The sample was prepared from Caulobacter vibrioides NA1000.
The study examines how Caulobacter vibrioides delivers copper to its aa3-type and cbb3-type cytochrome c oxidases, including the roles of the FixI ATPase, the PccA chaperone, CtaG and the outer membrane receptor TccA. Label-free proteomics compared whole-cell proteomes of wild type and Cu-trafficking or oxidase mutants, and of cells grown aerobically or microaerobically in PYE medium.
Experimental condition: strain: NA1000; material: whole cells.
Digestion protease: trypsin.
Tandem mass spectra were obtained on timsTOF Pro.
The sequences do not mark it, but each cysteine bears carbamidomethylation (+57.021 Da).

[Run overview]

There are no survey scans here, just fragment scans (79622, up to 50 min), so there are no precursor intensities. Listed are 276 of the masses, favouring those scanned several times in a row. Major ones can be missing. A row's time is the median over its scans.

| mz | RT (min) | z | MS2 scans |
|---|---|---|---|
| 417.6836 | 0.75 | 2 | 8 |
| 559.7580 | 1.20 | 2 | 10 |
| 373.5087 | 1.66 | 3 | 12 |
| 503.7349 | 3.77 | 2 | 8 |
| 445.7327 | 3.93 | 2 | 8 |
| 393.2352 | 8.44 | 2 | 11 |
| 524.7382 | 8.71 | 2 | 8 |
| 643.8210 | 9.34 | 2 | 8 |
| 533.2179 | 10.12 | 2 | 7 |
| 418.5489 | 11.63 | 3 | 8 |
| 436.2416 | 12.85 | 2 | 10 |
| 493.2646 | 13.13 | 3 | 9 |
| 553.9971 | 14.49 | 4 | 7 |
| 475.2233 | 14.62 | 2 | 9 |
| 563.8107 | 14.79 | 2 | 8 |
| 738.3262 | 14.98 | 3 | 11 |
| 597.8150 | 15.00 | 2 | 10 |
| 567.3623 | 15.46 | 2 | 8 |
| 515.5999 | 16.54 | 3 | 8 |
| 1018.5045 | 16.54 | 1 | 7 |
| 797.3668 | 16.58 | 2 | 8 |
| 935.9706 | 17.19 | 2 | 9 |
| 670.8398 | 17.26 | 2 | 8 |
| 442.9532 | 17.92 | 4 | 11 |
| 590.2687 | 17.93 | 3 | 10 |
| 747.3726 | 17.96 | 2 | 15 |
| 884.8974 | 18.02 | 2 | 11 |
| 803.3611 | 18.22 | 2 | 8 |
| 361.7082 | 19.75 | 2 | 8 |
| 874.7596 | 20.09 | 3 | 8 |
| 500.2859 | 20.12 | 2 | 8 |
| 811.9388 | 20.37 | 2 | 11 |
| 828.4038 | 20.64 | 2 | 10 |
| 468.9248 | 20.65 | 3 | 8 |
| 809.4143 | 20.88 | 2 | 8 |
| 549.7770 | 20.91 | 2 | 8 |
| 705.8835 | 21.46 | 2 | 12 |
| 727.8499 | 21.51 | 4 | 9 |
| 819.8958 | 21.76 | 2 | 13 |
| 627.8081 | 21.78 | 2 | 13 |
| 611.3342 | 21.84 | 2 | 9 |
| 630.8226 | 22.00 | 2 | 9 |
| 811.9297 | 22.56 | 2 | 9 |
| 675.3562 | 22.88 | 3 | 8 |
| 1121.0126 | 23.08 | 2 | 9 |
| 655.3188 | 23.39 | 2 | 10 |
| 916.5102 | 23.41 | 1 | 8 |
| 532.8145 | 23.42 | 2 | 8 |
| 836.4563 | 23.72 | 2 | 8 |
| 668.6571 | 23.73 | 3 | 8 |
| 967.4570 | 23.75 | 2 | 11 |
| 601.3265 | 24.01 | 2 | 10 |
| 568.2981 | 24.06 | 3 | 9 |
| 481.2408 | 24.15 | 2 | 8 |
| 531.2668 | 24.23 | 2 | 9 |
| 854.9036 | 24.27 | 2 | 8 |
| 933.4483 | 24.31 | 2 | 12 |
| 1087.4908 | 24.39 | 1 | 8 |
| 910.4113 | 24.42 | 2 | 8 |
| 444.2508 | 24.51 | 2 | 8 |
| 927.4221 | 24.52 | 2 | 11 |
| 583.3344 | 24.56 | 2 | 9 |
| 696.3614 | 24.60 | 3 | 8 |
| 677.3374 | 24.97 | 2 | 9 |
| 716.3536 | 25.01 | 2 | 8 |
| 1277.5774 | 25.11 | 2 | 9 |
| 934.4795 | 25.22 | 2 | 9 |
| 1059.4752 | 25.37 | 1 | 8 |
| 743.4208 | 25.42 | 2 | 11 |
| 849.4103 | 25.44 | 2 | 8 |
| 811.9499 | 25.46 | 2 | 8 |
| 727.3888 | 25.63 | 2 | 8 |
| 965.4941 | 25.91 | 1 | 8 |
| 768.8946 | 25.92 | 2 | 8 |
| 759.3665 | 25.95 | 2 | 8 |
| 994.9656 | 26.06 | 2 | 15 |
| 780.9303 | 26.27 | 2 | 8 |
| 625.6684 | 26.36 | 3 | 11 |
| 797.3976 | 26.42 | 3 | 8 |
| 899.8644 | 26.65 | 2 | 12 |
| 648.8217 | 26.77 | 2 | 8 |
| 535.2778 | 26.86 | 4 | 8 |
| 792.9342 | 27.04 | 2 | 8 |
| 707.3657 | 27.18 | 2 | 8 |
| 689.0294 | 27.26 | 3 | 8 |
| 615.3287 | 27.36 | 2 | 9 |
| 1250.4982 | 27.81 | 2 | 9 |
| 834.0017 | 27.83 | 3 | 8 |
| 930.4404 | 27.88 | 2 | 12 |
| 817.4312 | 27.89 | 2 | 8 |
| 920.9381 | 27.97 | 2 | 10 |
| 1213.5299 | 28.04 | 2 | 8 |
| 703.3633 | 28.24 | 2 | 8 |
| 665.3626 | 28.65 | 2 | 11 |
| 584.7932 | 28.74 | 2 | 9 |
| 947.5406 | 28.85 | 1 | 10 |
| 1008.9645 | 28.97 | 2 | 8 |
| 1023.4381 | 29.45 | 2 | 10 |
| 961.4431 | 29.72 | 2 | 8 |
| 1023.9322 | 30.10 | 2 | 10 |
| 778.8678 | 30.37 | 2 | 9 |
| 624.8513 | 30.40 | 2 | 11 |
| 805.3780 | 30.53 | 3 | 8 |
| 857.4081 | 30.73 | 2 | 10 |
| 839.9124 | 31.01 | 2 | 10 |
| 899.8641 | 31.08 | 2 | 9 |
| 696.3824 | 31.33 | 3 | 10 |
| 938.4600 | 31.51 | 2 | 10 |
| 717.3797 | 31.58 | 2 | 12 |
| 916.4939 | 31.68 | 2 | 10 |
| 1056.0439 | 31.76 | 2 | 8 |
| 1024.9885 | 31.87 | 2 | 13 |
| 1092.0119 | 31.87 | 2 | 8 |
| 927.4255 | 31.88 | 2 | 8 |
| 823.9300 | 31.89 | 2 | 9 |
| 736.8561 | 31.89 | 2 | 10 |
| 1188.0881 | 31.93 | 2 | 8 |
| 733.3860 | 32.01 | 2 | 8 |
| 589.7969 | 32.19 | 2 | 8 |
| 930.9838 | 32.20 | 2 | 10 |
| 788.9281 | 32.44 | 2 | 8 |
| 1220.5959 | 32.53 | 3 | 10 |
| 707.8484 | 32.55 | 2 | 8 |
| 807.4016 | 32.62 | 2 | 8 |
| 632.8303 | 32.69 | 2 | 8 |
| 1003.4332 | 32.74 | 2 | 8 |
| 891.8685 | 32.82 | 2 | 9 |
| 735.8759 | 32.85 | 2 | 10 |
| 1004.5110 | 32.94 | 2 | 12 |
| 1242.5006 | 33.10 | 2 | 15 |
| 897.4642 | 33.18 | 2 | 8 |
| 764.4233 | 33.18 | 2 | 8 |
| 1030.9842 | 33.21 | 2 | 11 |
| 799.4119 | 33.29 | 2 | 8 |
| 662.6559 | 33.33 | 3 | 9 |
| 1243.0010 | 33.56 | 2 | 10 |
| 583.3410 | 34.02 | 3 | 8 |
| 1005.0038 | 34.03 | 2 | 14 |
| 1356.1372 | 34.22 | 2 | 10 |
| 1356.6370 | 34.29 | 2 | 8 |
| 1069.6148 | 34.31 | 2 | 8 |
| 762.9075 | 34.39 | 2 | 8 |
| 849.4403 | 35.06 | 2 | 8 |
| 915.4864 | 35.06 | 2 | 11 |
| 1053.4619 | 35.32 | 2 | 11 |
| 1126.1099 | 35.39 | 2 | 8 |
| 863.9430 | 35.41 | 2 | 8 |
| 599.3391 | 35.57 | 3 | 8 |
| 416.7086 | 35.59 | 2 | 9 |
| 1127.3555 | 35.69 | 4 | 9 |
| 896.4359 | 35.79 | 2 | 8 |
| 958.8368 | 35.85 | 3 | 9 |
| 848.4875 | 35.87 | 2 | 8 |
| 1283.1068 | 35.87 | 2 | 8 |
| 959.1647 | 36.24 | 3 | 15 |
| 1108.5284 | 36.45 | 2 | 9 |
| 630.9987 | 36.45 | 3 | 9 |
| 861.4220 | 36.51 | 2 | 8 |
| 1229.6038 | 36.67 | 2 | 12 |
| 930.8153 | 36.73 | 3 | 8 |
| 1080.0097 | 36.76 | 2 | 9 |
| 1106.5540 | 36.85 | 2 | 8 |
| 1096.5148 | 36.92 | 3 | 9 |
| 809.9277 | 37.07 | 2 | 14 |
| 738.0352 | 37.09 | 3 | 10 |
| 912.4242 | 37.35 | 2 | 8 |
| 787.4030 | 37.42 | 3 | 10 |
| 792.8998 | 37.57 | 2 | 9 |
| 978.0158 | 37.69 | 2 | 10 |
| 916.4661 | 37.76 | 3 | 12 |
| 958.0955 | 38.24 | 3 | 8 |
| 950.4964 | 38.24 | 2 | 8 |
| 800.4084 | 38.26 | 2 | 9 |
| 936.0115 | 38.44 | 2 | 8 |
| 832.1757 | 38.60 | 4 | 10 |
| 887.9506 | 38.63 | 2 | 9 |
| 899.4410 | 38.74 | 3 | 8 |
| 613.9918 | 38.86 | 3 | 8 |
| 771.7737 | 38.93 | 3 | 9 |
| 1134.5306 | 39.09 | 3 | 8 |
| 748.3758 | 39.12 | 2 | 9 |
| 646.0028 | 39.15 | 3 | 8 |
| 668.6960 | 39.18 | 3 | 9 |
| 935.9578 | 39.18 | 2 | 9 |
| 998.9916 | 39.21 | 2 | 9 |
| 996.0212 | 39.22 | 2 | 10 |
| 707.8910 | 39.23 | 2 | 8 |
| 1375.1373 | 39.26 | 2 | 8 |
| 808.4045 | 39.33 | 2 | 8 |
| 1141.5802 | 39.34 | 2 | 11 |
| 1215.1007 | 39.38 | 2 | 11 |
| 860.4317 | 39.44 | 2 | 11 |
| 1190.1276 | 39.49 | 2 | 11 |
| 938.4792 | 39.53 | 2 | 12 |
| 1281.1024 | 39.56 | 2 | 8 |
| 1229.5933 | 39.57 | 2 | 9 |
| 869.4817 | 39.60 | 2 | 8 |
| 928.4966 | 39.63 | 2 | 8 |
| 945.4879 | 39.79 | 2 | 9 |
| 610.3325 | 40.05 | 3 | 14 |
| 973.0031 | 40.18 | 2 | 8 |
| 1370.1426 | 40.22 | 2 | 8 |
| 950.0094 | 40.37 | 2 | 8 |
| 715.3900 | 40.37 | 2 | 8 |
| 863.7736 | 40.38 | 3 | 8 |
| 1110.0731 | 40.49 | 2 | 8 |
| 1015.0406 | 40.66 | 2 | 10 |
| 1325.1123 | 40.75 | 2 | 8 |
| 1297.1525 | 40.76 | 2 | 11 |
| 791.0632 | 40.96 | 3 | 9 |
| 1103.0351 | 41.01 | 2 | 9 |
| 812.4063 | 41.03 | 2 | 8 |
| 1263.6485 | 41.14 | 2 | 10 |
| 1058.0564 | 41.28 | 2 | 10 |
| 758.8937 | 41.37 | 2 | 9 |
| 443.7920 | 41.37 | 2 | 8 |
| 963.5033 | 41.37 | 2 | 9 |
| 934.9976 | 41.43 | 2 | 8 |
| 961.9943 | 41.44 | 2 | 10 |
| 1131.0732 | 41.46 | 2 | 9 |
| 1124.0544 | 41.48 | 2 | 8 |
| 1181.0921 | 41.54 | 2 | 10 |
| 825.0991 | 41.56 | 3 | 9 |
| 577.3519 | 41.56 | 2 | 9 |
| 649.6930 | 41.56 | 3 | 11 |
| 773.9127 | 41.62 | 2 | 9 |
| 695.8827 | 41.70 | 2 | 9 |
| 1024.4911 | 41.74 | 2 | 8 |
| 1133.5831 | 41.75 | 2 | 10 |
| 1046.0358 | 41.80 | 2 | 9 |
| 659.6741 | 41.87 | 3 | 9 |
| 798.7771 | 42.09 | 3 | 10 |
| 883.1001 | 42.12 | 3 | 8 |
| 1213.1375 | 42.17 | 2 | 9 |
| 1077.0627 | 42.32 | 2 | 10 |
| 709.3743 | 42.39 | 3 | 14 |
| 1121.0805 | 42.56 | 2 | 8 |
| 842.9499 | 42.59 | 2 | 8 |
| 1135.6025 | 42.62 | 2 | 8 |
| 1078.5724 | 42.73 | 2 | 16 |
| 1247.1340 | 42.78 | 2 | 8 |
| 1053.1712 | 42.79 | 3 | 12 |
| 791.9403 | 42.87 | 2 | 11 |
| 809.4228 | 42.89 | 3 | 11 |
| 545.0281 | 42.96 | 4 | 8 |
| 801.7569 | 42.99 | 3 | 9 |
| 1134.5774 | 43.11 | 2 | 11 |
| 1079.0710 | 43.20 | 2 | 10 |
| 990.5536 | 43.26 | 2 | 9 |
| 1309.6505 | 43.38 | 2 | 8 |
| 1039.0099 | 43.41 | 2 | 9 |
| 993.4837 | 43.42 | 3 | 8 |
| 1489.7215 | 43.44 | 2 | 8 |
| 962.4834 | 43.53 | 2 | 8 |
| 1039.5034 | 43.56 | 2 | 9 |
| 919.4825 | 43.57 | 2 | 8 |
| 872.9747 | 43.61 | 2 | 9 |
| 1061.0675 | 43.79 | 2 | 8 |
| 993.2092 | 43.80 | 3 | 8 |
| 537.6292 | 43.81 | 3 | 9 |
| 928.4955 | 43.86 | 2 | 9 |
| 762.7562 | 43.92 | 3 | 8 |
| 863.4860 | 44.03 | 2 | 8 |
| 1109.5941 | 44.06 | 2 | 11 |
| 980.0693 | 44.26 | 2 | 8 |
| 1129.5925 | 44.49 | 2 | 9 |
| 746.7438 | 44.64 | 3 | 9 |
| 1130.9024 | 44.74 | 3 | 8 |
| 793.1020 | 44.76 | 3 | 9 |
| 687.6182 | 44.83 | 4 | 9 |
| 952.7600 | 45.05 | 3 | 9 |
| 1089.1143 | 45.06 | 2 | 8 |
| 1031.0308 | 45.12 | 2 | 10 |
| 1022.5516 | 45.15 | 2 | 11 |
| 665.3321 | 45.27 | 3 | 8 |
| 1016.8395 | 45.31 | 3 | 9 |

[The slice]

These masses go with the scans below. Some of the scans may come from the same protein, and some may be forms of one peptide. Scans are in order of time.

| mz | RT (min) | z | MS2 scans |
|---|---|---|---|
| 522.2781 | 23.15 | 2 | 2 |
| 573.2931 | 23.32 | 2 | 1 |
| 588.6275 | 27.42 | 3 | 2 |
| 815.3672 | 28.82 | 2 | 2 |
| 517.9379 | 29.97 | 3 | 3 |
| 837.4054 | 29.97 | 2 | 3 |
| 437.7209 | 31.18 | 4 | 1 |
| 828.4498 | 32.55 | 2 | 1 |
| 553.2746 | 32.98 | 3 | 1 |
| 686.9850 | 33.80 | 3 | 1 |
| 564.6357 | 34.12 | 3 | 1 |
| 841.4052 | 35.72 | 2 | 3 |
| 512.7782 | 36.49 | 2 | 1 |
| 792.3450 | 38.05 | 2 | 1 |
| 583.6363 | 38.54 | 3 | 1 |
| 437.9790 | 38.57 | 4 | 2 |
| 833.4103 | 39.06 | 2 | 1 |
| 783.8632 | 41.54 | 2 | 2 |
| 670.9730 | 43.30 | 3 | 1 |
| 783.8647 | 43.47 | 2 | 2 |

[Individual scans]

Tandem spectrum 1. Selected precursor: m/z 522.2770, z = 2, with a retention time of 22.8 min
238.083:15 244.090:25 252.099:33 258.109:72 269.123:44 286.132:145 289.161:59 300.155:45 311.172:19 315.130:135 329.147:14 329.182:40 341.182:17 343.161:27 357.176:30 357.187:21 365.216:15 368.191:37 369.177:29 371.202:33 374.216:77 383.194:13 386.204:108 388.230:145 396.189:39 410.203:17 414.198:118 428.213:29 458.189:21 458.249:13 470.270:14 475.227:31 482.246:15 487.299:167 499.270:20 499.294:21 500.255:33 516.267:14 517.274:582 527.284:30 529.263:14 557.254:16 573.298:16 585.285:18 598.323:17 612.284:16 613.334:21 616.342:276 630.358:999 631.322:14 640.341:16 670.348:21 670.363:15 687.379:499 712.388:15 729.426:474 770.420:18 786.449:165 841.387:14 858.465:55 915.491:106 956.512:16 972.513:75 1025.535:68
Leading candidate: AGEVAELAQR, 98%
Peaks accounted for: 258.109 [b(3)], 300.155 [int(EVA)], 329.182 [a(4)], 357.176 [b(4)], 357.187 [y(3)-NH3], 374.216 [y(3)], 410.203 [b(5)-H2O], 428.213 [b(5)], 458.249 [y(8)++], 470.270 [y(4)-NH3], 487.299 [y(4)], 529.263 [a(6)], 557.254 [b(6)], 616.342 [y(5)], 670.348 [b(7)], 687.379 [y(6)], 786.449 [y(7)], 915.491 [y(8)], 972.513 [y(9)]
Probably co-isolated: AGGEVIEVNR, 2+, precursor 522.28. Ions: 289.161 [y(2)], 315.130 [b(4)], 388.230 [y(3)], 414.198 [b(5)], 517.274 [y(4)], 527.284 [b(6)], 630.358 [y(5)], 729.426 [y(6)], 858.465 [y(7)]

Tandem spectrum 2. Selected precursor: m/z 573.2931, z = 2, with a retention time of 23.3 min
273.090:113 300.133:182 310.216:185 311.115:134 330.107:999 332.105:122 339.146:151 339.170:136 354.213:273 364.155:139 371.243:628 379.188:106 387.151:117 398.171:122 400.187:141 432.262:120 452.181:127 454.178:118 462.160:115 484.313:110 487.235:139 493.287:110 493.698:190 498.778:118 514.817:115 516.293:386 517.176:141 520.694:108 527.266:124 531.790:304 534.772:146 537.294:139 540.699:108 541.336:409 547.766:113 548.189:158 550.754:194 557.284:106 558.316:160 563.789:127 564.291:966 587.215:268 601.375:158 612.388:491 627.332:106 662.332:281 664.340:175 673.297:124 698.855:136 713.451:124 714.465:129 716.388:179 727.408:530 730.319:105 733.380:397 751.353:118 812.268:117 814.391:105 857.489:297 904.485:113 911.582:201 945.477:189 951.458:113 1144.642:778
Leading candidate: QAM(+15.99)ADAGIPVR at M+1, 99%
Peaks accounted for: 330.107 [b(3)-NH3], 354.213 [y(3)-NH3], 371.243 [y(3)], 541.336 [y(5)], 563.789 [p-H2O++], 564.291 [p-H2O++ isotope], 587.215 [b(6)-NH3], 612.388 [y(6)], 727.408 [y(7)], 945.477 [y(9)]

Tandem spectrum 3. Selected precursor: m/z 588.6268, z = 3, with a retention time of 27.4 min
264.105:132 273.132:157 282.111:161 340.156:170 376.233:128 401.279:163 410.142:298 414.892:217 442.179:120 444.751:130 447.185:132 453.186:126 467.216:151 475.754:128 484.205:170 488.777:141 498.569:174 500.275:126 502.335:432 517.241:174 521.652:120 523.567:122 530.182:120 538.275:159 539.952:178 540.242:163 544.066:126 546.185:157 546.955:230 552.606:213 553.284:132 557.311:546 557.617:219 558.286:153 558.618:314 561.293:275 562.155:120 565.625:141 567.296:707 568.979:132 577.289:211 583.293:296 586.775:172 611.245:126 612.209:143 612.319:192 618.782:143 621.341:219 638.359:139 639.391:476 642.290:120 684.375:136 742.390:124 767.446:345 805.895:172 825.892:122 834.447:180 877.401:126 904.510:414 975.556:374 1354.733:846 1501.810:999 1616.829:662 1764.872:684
Leading candidate: M(+15.99)DFLEHAHQHTLIR, 99%
Peaks accounted for: 410.142 [b(3)], 502.335 [y(4)], 567.296 [p-CH4SO+++], 612.319 [y(10)-H2O++], 621.341 [y(10)++], 639.391 [y(5)], 742.390 [y(12)-H2O++], 767.446 [y(6)], 904.510 [y(7)], 975.556 [y(8)], 1354.733 [y(11)], 1501.810 [y(12)], 1616.829 [y(13)]

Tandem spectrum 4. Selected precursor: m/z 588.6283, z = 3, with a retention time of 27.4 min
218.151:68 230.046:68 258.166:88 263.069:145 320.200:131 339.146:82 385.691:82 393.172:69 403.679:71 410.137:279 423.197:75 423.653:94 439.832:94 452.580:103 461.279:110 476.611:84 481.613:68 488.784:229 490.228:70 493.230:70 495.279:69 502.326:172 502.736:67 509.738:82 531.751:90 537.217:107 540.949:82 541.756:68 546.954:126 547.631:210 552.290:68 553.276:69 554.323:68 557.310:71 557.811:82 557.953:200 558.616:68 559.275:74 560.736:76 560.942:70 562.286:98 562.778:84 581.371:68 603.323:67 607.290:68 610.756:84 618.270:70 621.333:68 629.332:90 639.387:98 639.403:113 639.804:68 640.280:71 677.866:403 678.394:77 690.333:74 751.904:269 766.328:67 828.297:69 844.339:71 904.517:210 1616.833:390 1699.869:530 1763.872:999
Same precursor as scan 3 and at about the same time. Recurring here: scan 3's b(3), y(4), y(5), y(7), y(10)++ and y(13).
Leading candidate: M(+15.99)DFLEHAHQHTLIR, 99%
Peaks accounted for: 263.069 [b(2)], 320.200 [y(5)++], 410.137 [b(3)], 502.326 [y(4)], 621.333 [y(10)++], 639.387 [y(5)], 677.866 [y(11)++], 904.517 [y(7)], 1616.833 [y(13)], 1763.872 [p]

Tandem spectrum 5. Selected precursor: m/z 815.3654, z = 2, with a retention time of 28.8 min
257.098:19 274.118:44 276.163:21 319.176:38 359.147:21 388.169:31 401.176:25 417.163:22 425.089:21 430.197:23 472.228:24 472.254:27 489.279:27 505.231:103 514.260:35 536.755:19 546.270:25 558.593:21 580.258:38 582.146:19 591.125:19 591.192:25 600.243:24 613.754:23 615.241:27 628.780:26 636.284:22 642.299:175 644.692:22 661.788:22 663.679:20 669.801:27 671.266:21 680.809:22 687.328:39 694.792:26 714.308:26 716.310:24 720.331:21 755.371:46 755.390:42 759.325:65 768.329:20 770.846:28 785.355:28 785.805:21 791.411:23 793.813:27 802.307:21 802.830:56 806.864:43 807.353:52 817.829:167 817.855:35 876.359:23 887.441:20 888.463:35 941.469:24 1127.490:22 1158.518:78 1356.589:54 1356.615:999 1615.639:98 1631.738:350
Leading candidate: LCPTGCWLHGEGSR, 99%
Peaks accounted for: 274.118 [b(2)], 319.176 [y(3)], 430.197 [y(4)-H2O], 472.228 [b(4)], 505.231 [y(5)], 642.299 [y(6)], 669.801 [y(12)-H2O++], 671.266 [b(6)-H2O], 755.371 [y(7)], 806.864 [p-NH3++], 941.469 [y(8)], 1158.518 [y(10)], 1356.615 [y(12)]

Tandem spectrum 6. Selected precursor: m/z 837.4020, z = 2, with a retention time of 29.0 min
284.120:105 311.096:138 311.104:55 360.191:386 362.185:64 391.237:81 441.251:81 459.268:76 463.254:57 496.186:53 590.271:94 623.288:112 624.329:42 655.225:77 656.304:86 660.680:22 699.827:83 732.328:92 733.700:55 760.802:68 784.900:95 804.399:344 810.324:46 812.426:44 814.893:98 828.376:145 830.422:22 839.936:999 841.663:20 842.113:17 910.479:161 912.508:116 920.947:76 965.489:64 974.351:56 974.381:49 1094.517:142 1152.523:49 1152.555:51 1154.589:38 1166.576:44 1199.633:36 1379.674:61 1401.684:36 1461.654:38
Leading candidate: IVM(+15.99)YGPDAADHPMLK, 90%
Peaks accounted for: 360.191 [b(3)], 391.237 [y(3)], 1094.517 [y(10)], 1461.654 [y(13)]

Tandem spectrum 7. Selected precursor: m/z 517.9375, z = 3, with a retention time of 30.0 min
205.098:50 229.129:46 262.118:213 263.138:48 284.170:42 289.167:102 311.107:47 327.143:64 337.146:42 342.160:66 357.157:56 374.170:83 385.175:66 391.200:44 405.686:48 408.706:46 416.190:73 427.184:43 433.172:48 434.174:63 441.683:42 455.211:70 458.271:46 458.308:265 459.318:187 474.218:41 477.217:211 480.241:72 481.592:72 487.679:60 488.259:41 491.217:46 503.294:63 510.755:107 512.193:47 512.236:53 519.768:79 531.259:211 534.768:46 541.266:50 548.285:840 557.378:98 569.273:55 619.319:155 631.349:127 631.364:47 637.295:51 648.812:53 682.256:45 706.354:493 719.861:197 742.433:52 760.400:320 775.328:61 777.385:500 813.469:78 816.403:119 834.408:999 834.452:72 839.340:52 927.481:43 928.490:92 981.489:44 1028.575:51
Leading candidate: no reliable match

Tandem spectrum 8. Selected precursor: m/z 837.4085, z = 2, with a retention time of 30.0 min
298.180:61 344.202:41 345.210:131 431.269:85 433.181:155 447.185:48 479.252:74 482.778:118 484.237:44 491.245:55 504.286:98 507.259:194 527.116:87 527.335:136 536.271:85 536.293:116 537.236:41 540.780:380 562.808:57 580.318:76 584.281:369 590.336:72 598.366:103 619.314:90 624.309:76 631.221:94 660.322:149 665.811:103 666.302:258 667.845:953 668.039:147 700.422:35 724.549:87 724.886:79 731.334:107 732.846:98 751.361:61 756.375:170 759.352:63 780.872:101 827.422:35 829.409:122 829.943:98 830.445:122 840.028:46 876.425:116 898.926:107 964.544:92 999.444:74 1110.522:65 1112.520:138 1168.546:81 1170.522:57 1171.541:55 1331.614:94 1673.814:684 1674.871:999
Leading candidate: IVMYGPDAADHPM(+15.99)LK, 99%
Peaks accounted for: 344.202 [b(3)], 504.286 [y(4)], 507.259 [b(4)], 584.281 [y(11)++], 624.309 [y(5)-NH3], 665.811 [y(12)++], 731.334 [y(13)++], 756.375 [y(6)], 780.872 [y(14)++], 827.422 [y(7)], 1110.522 [y(10)], 1170.522 [b(11)], 1673.814 [p]

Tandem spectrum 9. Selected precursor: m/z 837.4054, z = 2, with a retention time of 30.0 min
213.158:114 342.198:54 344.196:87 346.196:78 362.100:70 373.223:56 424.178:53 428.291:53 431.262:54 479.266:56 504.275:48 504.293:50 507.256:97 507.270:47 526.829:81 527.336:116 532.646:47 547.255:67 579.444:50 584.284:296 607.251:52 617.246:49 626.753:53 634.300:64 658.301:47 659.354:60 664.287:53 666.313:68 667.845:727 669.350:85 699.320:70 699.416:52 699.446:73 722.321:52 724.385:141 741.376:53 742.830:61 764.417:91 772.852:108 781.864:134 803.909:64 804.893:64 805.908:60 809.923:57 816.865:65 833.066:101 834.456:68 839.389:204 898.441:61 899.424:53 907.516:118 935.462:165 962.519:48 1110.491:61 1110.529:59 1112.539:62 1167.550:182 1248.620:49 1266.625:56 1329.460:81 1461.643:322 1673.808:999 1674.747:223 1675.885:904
Same precursor as scan 8 and at about the same time. Shared peaks include scan 8's b(3), b(4), y(4), y(10) and y(11)++.
Leading candidate: IVMYGPDAADHPM(+15.99)LK, 99%
Peaks accounted for: 213.158 [b(2)], 344.196 [b(3)], 504.293 [y(4)], 507.270 [b(4)], 547.255 [y(10)-NH3++], 584.284 [y(11)++], 634.300 [b(12)++], 722.321 [y(13)-H2O++], 898.441 [y(8)], 1110.529 [y(10)], 1167.550 [y(11)], 1461.643 [y(13)], 1673.808 [p]

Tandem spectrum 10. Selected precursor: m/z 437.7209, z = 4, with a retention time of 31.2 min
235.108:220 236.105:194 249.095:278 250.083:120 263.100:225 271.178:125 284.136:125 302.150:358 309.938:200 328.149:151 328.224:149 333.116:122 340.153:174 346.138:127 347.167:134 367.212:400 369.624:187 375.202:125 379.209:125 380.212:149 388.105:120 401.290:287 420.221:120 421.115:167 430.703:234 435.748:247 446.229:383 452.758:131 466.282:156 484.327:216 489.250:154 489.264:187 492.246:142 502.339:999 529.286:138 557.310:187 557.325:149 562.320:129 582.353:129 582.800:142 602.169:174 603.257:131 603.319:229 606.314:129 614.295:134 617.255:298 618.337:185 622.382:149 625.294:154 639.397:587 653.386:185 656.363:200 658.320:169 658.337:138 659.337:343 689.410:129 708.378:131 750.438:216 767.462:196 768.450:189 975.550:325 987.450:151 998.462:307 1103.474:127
Relative to scan 3, this peptide measures about 16.00 Da lighter. Shared peaks include scan 3's y(4), y(5), y(6) and y(8).
Leading candidate: MDFLEHAHQHTLIR, 90%
Peaks accounted for: 271.178 [y(2)-NH3], 328.224 [int(TLI)], 401.290 [y(3)], 452.758 [y(7)++], 484.327 [y(4)-H2O], 502.339 [y(4)], 622.382 [y(5)-NH3], 639.397 [y(5)], 750.438 [y(6)-NH3], 767.462 [y(6)], 975.550 [y(8)]

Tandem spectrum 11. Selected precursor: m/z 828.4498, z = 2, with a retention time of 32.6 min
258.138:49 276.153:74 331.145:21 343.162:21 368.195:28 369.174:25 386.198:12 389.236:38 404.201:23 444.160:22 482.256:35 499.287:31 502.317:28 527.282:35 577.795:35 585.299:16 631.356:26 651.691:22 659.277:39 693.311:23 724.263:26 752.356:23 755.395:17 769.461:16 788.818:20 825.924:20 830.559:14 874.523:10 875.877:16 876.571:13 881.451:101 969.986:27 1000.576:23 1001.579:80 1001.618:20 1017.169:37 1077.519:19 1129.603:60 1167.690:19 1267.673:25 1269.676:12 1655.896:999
Leading candidate: AGGEVIEVNREILEK, 99%
Peaks accounted for: 276.153 [y(2)], 389.236 [y(3)], 499.287 [a(6)], 502.317 [y(4)], 527.282 [b(6)], 577.795 [b(11)++], 631.356 [y(5)], 755.395 [b(8)], 769.461 [y(6)-H2O], 1000.576 [y(8)], 1129.603 [y(9)], 1267.673 [b(12)], 1655.896 [p]

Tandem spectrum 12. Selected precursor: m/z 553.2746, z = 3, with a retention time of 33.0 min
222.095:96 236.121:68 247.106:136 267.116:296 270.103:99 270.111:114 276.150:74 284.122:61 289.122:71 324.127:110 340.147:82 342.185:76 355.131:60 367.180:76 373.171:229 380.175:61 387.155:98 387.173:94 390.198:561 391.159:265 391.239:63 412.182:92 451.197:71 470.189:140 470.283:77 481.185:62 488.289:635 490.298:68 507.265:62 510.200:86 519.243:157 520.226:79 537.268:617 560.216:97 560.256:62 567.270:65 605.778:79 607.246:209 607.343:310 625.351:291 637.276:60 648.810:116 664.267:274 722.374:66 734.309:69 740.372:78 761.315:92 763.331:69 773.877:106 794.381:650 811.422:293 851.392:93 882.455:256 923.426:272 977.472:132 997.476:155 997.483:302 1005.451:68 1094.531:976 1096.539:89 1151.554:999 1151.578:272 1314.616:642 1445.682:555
Compared with scan 9, the neutral mass is about 15.99 Da lighter. Shared peaks include scan 9's b(4). Moved by the same mass: scan 9's y(4) to 488.289, y(8) to 882.455, y(10) to 1094.531, y(11) to 1151.554.
Leading candidate: IVMYGPDAADHPMLK, 99%
Peaks accounted for: 270.111 [int(GPD)], 284.122 [int(PDA)], 342.185 [int(PML)], 391.239 [y(3)], 470.189 [int(PDAAD)], 470.283 [y(4)-H2O], 481.185 [int(DHPM)], 488.289 [y(4)], 507.265 [b(4)], 567.270 [y(11)-H2O++], 607.246 [int(PDAADH)], 625.351 [y(5)], 648.810 [y(12)-H2O++], 722.374 [y(6)-H2O], 740.372 [y(6)], 794.381 [y(7)-NH3], 811.422 [y(7)], 882.455 [y(8)], 997.476 [y(9)], 1094.531 [y(10)], 1151.554 [y(11)], 1314.616 [y(12)]

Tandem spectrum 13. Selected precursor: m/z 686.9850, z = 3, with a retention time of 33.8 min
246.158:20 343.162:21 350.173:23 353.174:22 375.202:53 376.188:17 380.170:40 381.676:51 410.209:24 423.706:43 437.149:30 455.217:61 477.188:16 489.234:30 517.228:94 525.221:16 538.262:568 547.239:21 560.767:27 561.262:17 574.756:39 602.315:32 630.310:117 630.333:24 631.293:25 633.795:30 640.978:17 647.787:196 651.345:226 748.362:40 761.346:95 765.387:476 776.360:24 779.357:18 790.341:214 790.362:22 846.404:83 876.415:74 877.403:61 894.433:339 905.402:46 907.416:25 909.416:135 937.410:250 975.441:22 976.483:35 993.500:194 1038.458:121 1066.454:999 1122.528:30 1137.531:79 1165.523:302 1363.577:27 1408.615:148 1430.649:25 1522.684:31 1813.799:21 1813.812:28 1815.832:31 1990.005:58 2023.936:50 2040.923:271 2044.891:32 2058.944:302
Leading candidate: GGQHHICFEVENIYEAR, 99%
Peaks accounted for: 246.158 [y(2)], 343.162 [int(VEN)], 375.202 [y(3)], 376.188 [int(FEV)], 380.170 [b(4)], 437.149 [int(CFE)], 489.234 [a(5)], 517.228 [b(5)], 525.221 [b(9)-NH3++], 538.262 [y(4)], 574.756 [b(10)-NH3++], 602.315 [a(6)], 630.310 [b(6)], 647.787 [b(11)++], 651.345 [y(5)], 748.362 [y(6)-NH3], 761.346 [b(13)++], 765.387 [y(6)], 790.341 [b(7)], 876.415 [y(7)-H2O], 877.403 [y(7)-NH3], 894.433 [y(7)], 909.416 [a(8)], 937.410 [b(8)], 976.483 [y(8)-NH3], 993.500 [y(8)], 1038.458 [a(9)], 1066.454 [b(9)], 1137.531 [a(10)], 1165.523 [b(10)], 1408.615 [b(12)], 1813.799 [b(15)], 2058.944 [p]

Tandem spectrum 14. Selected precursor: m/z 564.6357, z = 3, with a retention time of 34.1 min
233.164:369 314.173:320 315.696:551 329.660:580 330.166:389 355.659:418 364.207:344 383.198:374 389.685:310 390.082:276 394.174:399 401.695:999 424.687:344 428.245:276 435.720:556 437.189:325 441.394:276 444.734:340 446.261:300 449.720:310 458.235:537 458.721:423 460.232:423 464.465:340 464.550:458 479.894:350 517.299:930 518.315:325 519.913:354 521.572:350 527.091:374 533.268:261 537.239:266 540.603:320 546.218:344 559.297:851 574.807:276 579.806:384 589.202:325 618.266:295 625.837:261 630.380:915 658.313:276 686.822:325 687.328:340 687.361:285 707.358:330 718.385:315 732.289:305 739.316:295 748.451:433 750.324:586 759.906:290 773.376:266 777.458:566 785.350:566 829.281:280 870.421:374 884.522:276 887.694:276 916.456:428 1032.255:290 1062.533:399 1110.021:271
Leading candidate: KEREDSGLFLAEGLK, 90%
Peaks accounted for: 314.173 [int(LAE)], 315.696 [y(6)++], 329.660 [b(5)++], 401.695 [b(7)++], 428.245 [y(4)-H2O], 446.261 [y(4)], 449.720 [b(8)-NH3++], 458.235 [b(8)++], 517.299 [y(5)], 630.380 [y(6)], 658.313 [b(5)], 777.458 [y(7)], 785.350 [b(7)-NH3], 1062.533 [b(9)]

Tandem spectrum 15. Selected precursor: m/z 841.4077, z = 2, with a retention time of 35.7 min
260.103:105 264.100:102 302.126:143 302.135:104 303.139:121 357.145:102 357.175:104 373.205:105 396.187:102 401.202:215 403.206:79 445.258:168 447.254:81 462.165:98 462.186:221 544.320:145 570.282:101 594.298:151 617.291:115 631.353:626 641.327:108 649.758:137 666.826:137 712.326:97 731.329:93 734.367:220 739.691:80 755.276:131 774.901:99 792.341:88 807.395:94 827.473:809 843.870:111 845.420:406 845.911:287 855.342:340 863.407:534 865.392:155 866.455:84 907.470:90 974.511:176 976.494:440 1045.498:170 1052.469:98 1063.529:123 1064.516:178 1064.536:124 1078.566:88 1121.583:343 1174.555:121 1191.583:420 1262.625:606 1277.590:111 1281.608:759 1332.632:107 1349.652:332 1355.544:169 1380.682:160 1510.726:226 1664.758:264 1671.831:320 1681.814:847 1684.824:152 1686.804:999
Leading candidate: TAEVCFM(+15.99)PVSVGGGVR, 99%
Peaks accounted for: 302.135 [b(3)], 401.202 [b(4)], 445.258 [y(5)], 544.320 [y(6)], 631.353 [y(7)], 827.473 [y(9)], 855.342 [b(7)], 974.511 [y(10)], 1121.583 [y(11)], 1281.608 [y(12)], 1380.682 [y(13)], 1681.814 [p]

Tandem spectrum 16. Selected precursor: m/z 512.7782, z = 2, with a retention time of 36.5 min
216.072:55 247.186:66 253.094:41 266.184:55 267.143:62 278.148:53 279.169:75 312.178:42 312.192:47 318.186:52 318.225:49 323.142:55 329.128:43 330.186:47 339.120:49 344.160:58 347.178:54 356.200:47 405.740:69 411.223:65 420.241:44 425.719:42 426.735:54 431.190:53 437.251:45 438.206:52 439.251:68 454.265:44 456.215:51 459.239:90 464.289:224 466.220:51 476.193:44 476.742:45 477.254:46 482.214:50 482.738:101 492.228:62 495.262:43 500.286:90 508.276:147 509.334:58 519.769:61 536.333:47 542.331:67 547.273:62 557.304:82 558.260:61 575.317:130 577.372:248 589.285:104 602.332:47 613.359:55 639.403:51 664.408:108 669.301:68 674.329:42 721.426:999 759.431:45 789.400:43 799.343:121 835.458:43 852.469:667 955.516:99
Leading candidate: ATMGSIFAVK, 99%
Peaks accounted for: 426.735 [y(8)++], 464.289 [y(4)], 477.254 [y(9)++], 577.372 [y(5)], 664.408 [y(6)], 721.426 [y(7)], 852.469 [y(8)]

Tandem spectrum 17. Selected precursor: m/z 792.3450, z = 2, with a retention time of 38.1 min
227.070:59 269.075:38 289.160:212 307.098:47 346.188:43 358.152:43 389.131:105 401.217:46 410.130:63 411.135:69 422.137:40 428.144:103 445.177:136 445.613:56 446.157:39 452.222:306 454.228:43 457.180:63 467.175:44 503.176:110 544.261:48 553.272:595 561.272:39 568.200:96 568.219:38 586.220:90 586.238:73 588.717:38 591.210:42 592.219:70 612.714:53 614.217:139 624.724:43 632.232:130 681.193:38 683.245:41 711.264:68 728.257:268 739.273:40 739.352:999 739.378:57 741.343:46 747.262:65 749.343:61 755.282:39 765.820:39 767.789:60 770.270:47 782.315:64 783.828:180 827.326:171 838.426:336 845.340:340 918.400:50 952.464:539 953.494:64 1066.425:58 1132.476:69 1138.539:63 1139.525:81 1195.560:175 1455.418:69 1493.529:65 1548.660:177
Leading candidate: EDGSGWNVWTYGGR, 99%
Peaks accounted for: 227.070 [b(2)-H2O], 289.160 [y(3)], 358.152 [int(GWN)], 389.131 [b(4)], 428.144 [b(5)-H2O], 446.157 [b(5)], 452.222 [y(4)], 553.272 [y(5)], 614.217 [b(6)-H2O], 632.232 [b(6)], 728.257 [b(7)-H2O], 739.352 [y(6)], 783.828 [p-NH3++], 827.326 [b(8)-H2O], 838.426 [y(7)], 845.340 [b(8)], 952.464 [y(8)], 1132.476 [b(10)], 1138.539 [y(9)], 1195.560 [y(10)]

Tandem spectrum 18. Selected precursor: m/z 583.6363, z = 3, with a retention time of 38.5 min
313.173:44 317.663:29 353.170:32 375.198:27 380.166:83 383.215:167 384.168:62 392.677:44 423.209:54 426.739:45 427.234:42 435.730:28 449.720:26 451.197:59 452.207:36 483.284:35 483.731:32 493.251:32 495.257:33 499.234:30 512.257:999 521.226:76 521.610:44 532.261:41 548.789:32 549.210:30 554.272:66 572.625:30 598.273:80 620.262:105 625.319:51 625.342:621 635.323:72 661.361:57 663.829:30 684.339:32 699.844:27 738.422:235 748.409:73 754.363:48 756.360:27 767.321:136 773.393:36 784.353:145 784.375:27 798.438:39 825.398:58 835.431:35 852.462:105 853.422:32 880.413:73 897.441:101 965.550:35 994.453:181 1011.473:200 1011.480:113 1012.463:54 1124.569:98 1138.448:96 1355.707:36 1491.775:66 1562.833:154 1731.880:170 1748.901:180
Leading candidate: WAGNHAFLNLLEAHR, 98%
Peaks accounted for: 313.173 [y(5)++], 380.166 [int(AGNH)], 383.215 [y(3)], 384.168 [b(7)-NH3++], 392.677 [b(7)++], 426.739 [y(7)++], 483.284 [y(8)++], 512.257 [y(4)], 521.610 [y(14)+++], 549.210 [b(5)-NH3], 554.272 [b(10)-NH3++], 620.262 [b(6)-NH3], 625.342 [y(5)], 738.422 [y(6)], 756.360 [a(7)], 767.321 [b(7)-NH3], 773.393 [y(14)-NH3++], 784.353 [b(7)], 835.431 [y(7)-NH3], 852.462 [y(7)], 880.413 [b(8)-NH3], 897.441 [b(8)], 965.550 [y(8)], 994.453 [b(9)-NH3], 1011.480 [b(9)], 1124.569 [b(10)], 1491.775 [y(13)], 1562.833 [y(14)], 1748.901 [p]

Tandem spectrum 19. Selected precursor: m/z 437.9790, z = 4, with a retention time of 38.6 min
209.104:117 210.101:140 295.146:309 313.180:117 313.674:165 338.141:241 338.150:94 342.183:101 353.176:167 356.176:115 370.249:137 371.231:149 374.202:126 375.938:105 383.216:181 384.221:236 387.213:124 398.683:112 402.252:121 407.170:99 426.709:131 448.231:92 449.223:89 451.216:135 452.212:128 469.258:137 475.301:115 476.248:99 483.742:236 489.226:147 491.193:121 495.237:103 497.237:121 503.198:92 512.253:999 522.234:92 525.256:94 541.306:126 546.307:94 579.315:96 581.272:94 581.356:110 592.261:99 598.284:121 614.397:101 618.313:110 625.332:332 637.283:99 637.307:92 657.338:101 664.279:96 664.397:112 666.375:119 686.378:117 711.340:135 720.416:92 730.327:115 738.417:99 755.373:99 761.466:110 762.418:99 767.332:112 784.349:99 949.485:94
Same neutral mass as scan 18, at another charge and at about the same time. The peaks in common include scan 18's b(7), y(3), y(4), y(5), y(5)++ and y(6).
Leading candidate: WAGNHAFLNLLEAHR, 99%
Peaks accounted for: 295.146 [y(2)-NH3], 313.180 [y(5)++], 383.216 [y(3)], 449.223 [b(8)++], 495.237 [y(4)-NH3], 497.237 [b(9)-H2O++], 512.253 [y(4)], 625.332 [y(5)], 637.283 [b(6)], 720.416 [y(6)-H2O], 738.417 [y(6)], 767.332 [b(7)-NH3], 784.349 [b(7)]

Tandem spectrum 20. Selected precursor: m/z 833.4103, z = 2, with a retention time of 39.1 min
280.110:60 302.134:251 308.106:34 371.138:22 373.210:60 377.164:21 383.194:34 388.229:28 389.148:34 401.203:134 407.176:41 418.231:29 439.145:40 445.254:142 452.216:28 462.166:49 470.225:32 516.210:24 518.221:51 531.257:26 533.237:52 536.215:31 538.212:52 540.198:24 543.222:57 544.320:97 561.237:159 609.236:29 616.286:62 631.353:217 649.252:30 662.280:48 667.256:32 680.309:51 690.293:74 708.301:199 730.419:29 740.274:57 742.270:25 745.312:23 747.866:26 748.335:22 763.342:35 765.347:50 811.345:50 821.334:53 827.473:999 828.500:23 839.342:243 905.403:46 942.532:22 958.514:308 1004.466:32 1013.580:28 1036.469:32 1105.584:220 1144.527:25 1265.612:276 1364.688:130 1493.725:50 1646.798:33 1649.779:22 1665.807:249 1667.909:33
Relative to scan 15, the neutral mass is about 15.99 Da lighter. The peaks in common include scan 15's b(3), b(4), y(5), y(6), y(7) and y(9). Shifted by that mass: scan 15's b(7) to 839.342, y(10) to 958.514, y(11) to 1105.584, y(12) to 1265.612, y(13) to 1364.688.
Leading candidate: TAEVCFMPVSVGGGVR, 99%
Peaks accounted for: 280.110 [int(CF-CO)], 302.134 [b(3)], 308.106 [int(CF)], 371.138 [int(EVC-H2O)], 373.210 [a(4)], 383.194 [b(4)-H2O], 388.229 [y(4)], 389.148 [int(EVC)], 401.203 [b(4)], 407.176 [int(VCF)], 439.145 [int(CFM)], 445.254 [y(5)], 533.237 [a(5)], 536.215 [int(EVCF)], 538.212 [int(VCFM)], 543.222 [b(5)-H2O], 544.320 [y(6)], 561.237 [b(5)], 631.353 [y(7)], 680.309 [a(6)], 690.293 [b(6)-H2O], 708.301 [b(6)], 730.419 [y(8)], 811.345 [a(7)], 821.334 [b(7)-H2O], 827.473 [y(9)], 839.342 [b(7)], 958.514 [y(10)], 1105.584 [y(11)], 1265.612 [y(12)], 1364.688 [y(13)], 1493.725 [y(14)], 1665.807 [p]

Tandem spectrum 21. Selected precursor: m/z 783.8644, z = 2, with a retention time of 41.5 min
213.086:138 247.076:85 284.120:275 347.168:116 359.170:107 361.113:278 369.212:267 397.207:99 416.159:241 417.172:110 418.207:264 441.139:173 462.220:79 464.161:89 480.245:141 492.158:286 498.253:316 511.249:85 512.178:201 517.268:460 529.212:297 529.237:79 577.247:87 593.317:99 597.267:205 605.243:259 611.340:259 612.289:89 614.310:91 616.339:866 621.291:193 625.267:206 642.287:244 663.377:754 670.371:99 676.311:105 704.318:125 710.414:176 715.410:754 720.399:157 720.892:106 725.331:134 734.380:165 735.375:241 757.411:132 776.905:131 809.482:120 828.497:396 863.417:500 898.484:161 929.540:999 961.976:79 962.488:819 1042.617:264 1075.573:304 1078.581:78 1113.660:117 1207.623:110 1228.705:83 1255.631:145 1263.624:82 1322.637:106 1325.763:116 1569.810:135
Leading candidate: DMGGMLVELM(+15.99)ETPK, 99%
Peaks accounted for: 247.076 [b(2)], 361.113 [b(4)], 464.161 [a(5)], 492.158 [b(5)], 577.247 [a(6)], 605.243 [b(6)], 621.291 [y(5)], 704.318 [b(7)], 734.380 [y(6)], 863.417 [y(7)], 898.484 [y(8)-CH4SO], 962.488 [y(8)], 1075.573 [y(9)], 1263.624 [y(11)]

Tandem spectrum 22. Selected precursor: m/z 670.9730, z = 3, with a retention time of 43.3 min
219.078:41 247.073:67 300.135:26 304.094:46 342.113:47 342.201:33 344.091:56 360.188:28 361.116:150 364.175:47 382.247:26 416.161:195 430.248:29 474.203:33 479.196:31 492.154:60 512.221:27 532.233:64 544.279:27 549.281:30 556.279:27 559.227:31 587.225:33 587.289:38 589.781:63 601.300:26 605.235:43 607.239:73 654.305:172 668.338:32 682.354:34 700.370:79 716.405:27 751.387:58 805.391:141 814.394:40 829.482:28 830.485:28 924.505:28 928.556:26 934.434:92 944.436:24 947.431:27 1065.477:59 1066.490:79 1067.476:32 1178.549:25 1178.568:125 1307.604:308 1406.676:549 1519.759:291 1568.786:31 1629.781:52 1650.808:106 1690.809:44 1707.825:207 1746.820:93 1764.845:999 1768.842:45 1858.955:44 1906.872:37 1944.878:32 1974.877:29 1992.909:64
Against scan 21, the neutral mass is about 444.18 Da heavier. Shared peaks include that scan's b(2), b(4), b(5) and b(6). Moved by the same mass: scan 21's y(5) to 1065.477 (y(9) here), y(6) to 1178.568 (y(10) here), y(7) to 1307.604 (y(11) here), y(8) to 1406.676 (y(12) here), y(9) to 1519.759 (y(13) here).
Leading candidate: DMGGMLVELMETPKDAHH, 99%
Peaks accounted for: 219.078 [a(2)], 247.073 [b(2)], 304.094 [b(3)], 342.201 [int(LVE)], 361.116 [b(4)], 364.175 [y(3)], 479.196 [y(4)], 492.154 [b(5)], 549.281 [int(PKDAH)], 587.225 [b(6)-H2O], 589.781 [y(10)++], 605.235 [b(6)], 654.305 [y(11)++], 751.387 [y(13)-H2O++], 805.391 [y(7)], 934.434 [y(8)], 1065.477 [y(9)], 1178.568 [y(10)], 1307.604 [y(11)], 1406.676 [y(12)], 1519.759 [y(13)], 1650.808 [y(14)], 1690.809 [y(15)-NH3], 1707.825 [y(15)], 1746.820 [y(16)-H2O], 1764.845 [y(16)]

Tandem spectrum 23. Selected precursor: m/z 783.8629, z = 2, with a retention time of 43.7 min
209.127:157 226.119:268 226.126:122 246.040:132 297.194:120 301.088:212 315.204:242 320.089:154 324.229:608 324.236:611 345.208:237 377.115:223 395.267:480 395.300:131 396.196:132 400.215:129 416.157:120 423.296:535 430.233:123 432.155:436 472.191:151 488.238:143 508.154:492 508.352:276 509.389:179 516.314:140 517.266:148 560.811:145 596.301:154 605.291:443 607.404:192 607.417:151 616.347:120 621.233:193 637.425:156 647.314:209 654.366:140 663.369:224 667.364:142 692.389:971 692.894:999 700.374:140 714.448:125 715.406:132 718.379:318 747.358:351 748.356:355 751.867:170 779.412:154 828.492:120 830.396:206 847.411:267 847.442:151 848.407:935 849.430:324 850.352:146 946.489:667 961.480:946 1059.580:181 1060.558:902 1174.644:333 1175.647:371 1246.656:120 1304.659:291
Leading candidate: DM(+15.99)GGMLVELMETPK, 99%
Peaks accounted for: 320.089 [b(3)], 345.208 [y(3)], 377.115 [b(4)], 508.154 [b(5)], 605.291 [y(5)], 621.233 [b(6)], 700.374 [y(6)-H2O], 718.379 [y(6)], 751.867 [p-CH4SO++], 830.396 [y(7)-NH3], 847.411 [y(7)], 946.489 [y(8)], 1059.580 [y(9)], 1304.659 [y(12)]
Probably co-isolated: AIPILVLTTESDPAK, 2+, precursor 784.45. Ions: 315.204 [y(3)], 395.267 [b(4)], 508.352 [b(5)], 607.417 [b(6)], 961.480 [y(9)]

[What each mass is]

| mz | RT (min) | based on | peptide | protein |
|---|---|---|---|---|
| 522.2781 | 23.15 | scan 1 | AGEVAELAQR | MCP-signal associated domain protein (A0A0H3CB44) |
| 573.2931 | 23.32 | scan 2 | QAM(+15.99)ADAGIPVR at M+1 | hisF |
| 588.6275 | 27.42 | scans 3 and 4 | M(+15.99)DFLEHAHQHTLIR | MCP-signal associated domain protein (A0A0H3CB44) |
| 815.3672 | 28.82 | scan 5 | LCPTGCWLHGEGSR | MCP-signal associated domain protein (A0A0H3CB44) |
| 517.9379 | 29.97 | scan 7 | unlabelled | - |
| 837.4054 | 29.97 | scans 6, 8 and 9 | IVMYGPDAADHPM(+15.99)LK | 23S rRNA methyltransferase (A0A0H3C6W2) |
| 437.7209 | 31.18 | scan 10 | MDFLEHAHQHTLIR | MCP-signal associated domain protein (A0A0H3CB44) |
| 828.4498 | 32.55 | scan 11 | AGGEVIEVNREILEK | 23S rRNA methyltransferase (A0A0H3C6W2) |
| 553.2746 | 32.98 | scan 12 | IVMYGPDAADHPMLK | 23S rRNA methyltransferase (A0A0H3C6W2) |
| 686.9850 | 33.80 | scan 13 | GGQHHICFEVENIYEAR | Methylmalonyl CoA epimerase (A0A0H3C7Z1) |
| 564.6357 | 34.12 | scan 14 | KEREDSGLFLAEGLK | 23S rRNA methyltransferase (A0A0H3C6W2) |
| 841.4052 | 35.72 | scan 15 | TAEVCFM(+15.99)PVSVGGGVR | hisF |
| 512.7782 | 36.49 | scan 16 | ATMGSIFAVK | 23S rRNA methyltransferase (A0A0H3C6W2) |
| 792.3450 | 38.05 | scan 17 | EDGSGWNVWTYGGR | hisF |
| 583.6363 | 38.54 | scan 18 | WAGNHAFLNLLEAHR | MCP-signal associated domain protein (A0A0H3CB44) |
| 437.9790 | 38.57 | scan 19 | WAGNHAFLNLLEAHR | MCP-signal associated domain protein (A0A0H3CB44) |
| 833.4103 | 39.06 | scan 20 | TAEVCFMPVSVGGGVR | hisF |
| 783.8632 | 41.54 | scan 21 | DMGGMLVELM(+15.99)ETPK | Methylmalonyl CoA epimerase (A0A0H3C7Z1) |
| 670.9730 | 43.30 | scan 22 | DMGGMLVELMETPKDAHH | Methylmalonyl CoA epimerase (A0A0H3C7Z1) |
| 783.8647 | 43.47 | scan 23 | DM(+15.99)GGMLVELMETPK | Methylmalonyl CoA epimerase (A0A0H3C7Z1) |

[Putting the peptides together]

- Scans 1, 3, 4, 5, 10, 18 and 19: 4 peptides of MCP-signal associated domain protein (CCNA_02976, A0A0H3CB44). These scans cover residues 1-14, 37-50, 52-66 and 72-81 of its 119 residues.
- Scans 2, 15, 17 and 20: 3 peptides of Imidazole glycerol phosphate synthase subunit HisF (hisF, B8GW15). These scans cover residues 69-84, 135-148 and 242-252 of its 260 residues.
- Scans 6, 8, 9, 11, 12, 14 and 16: 4 peptides of 23S rRNA methyltransferase (CCNA_01245, A0A0H3C6W2). These scans cover residues 24-38, 52-66, 75-89 and 165-174 of its 263 residues.
- Scans 13, 21, 22 and 23: 3 peptides of Methylmalonyl CoA epimerase (CCNA_02011, A0A0H3C7Z1). These scans cover residues 76-92 and 122-139 of its 139 residues.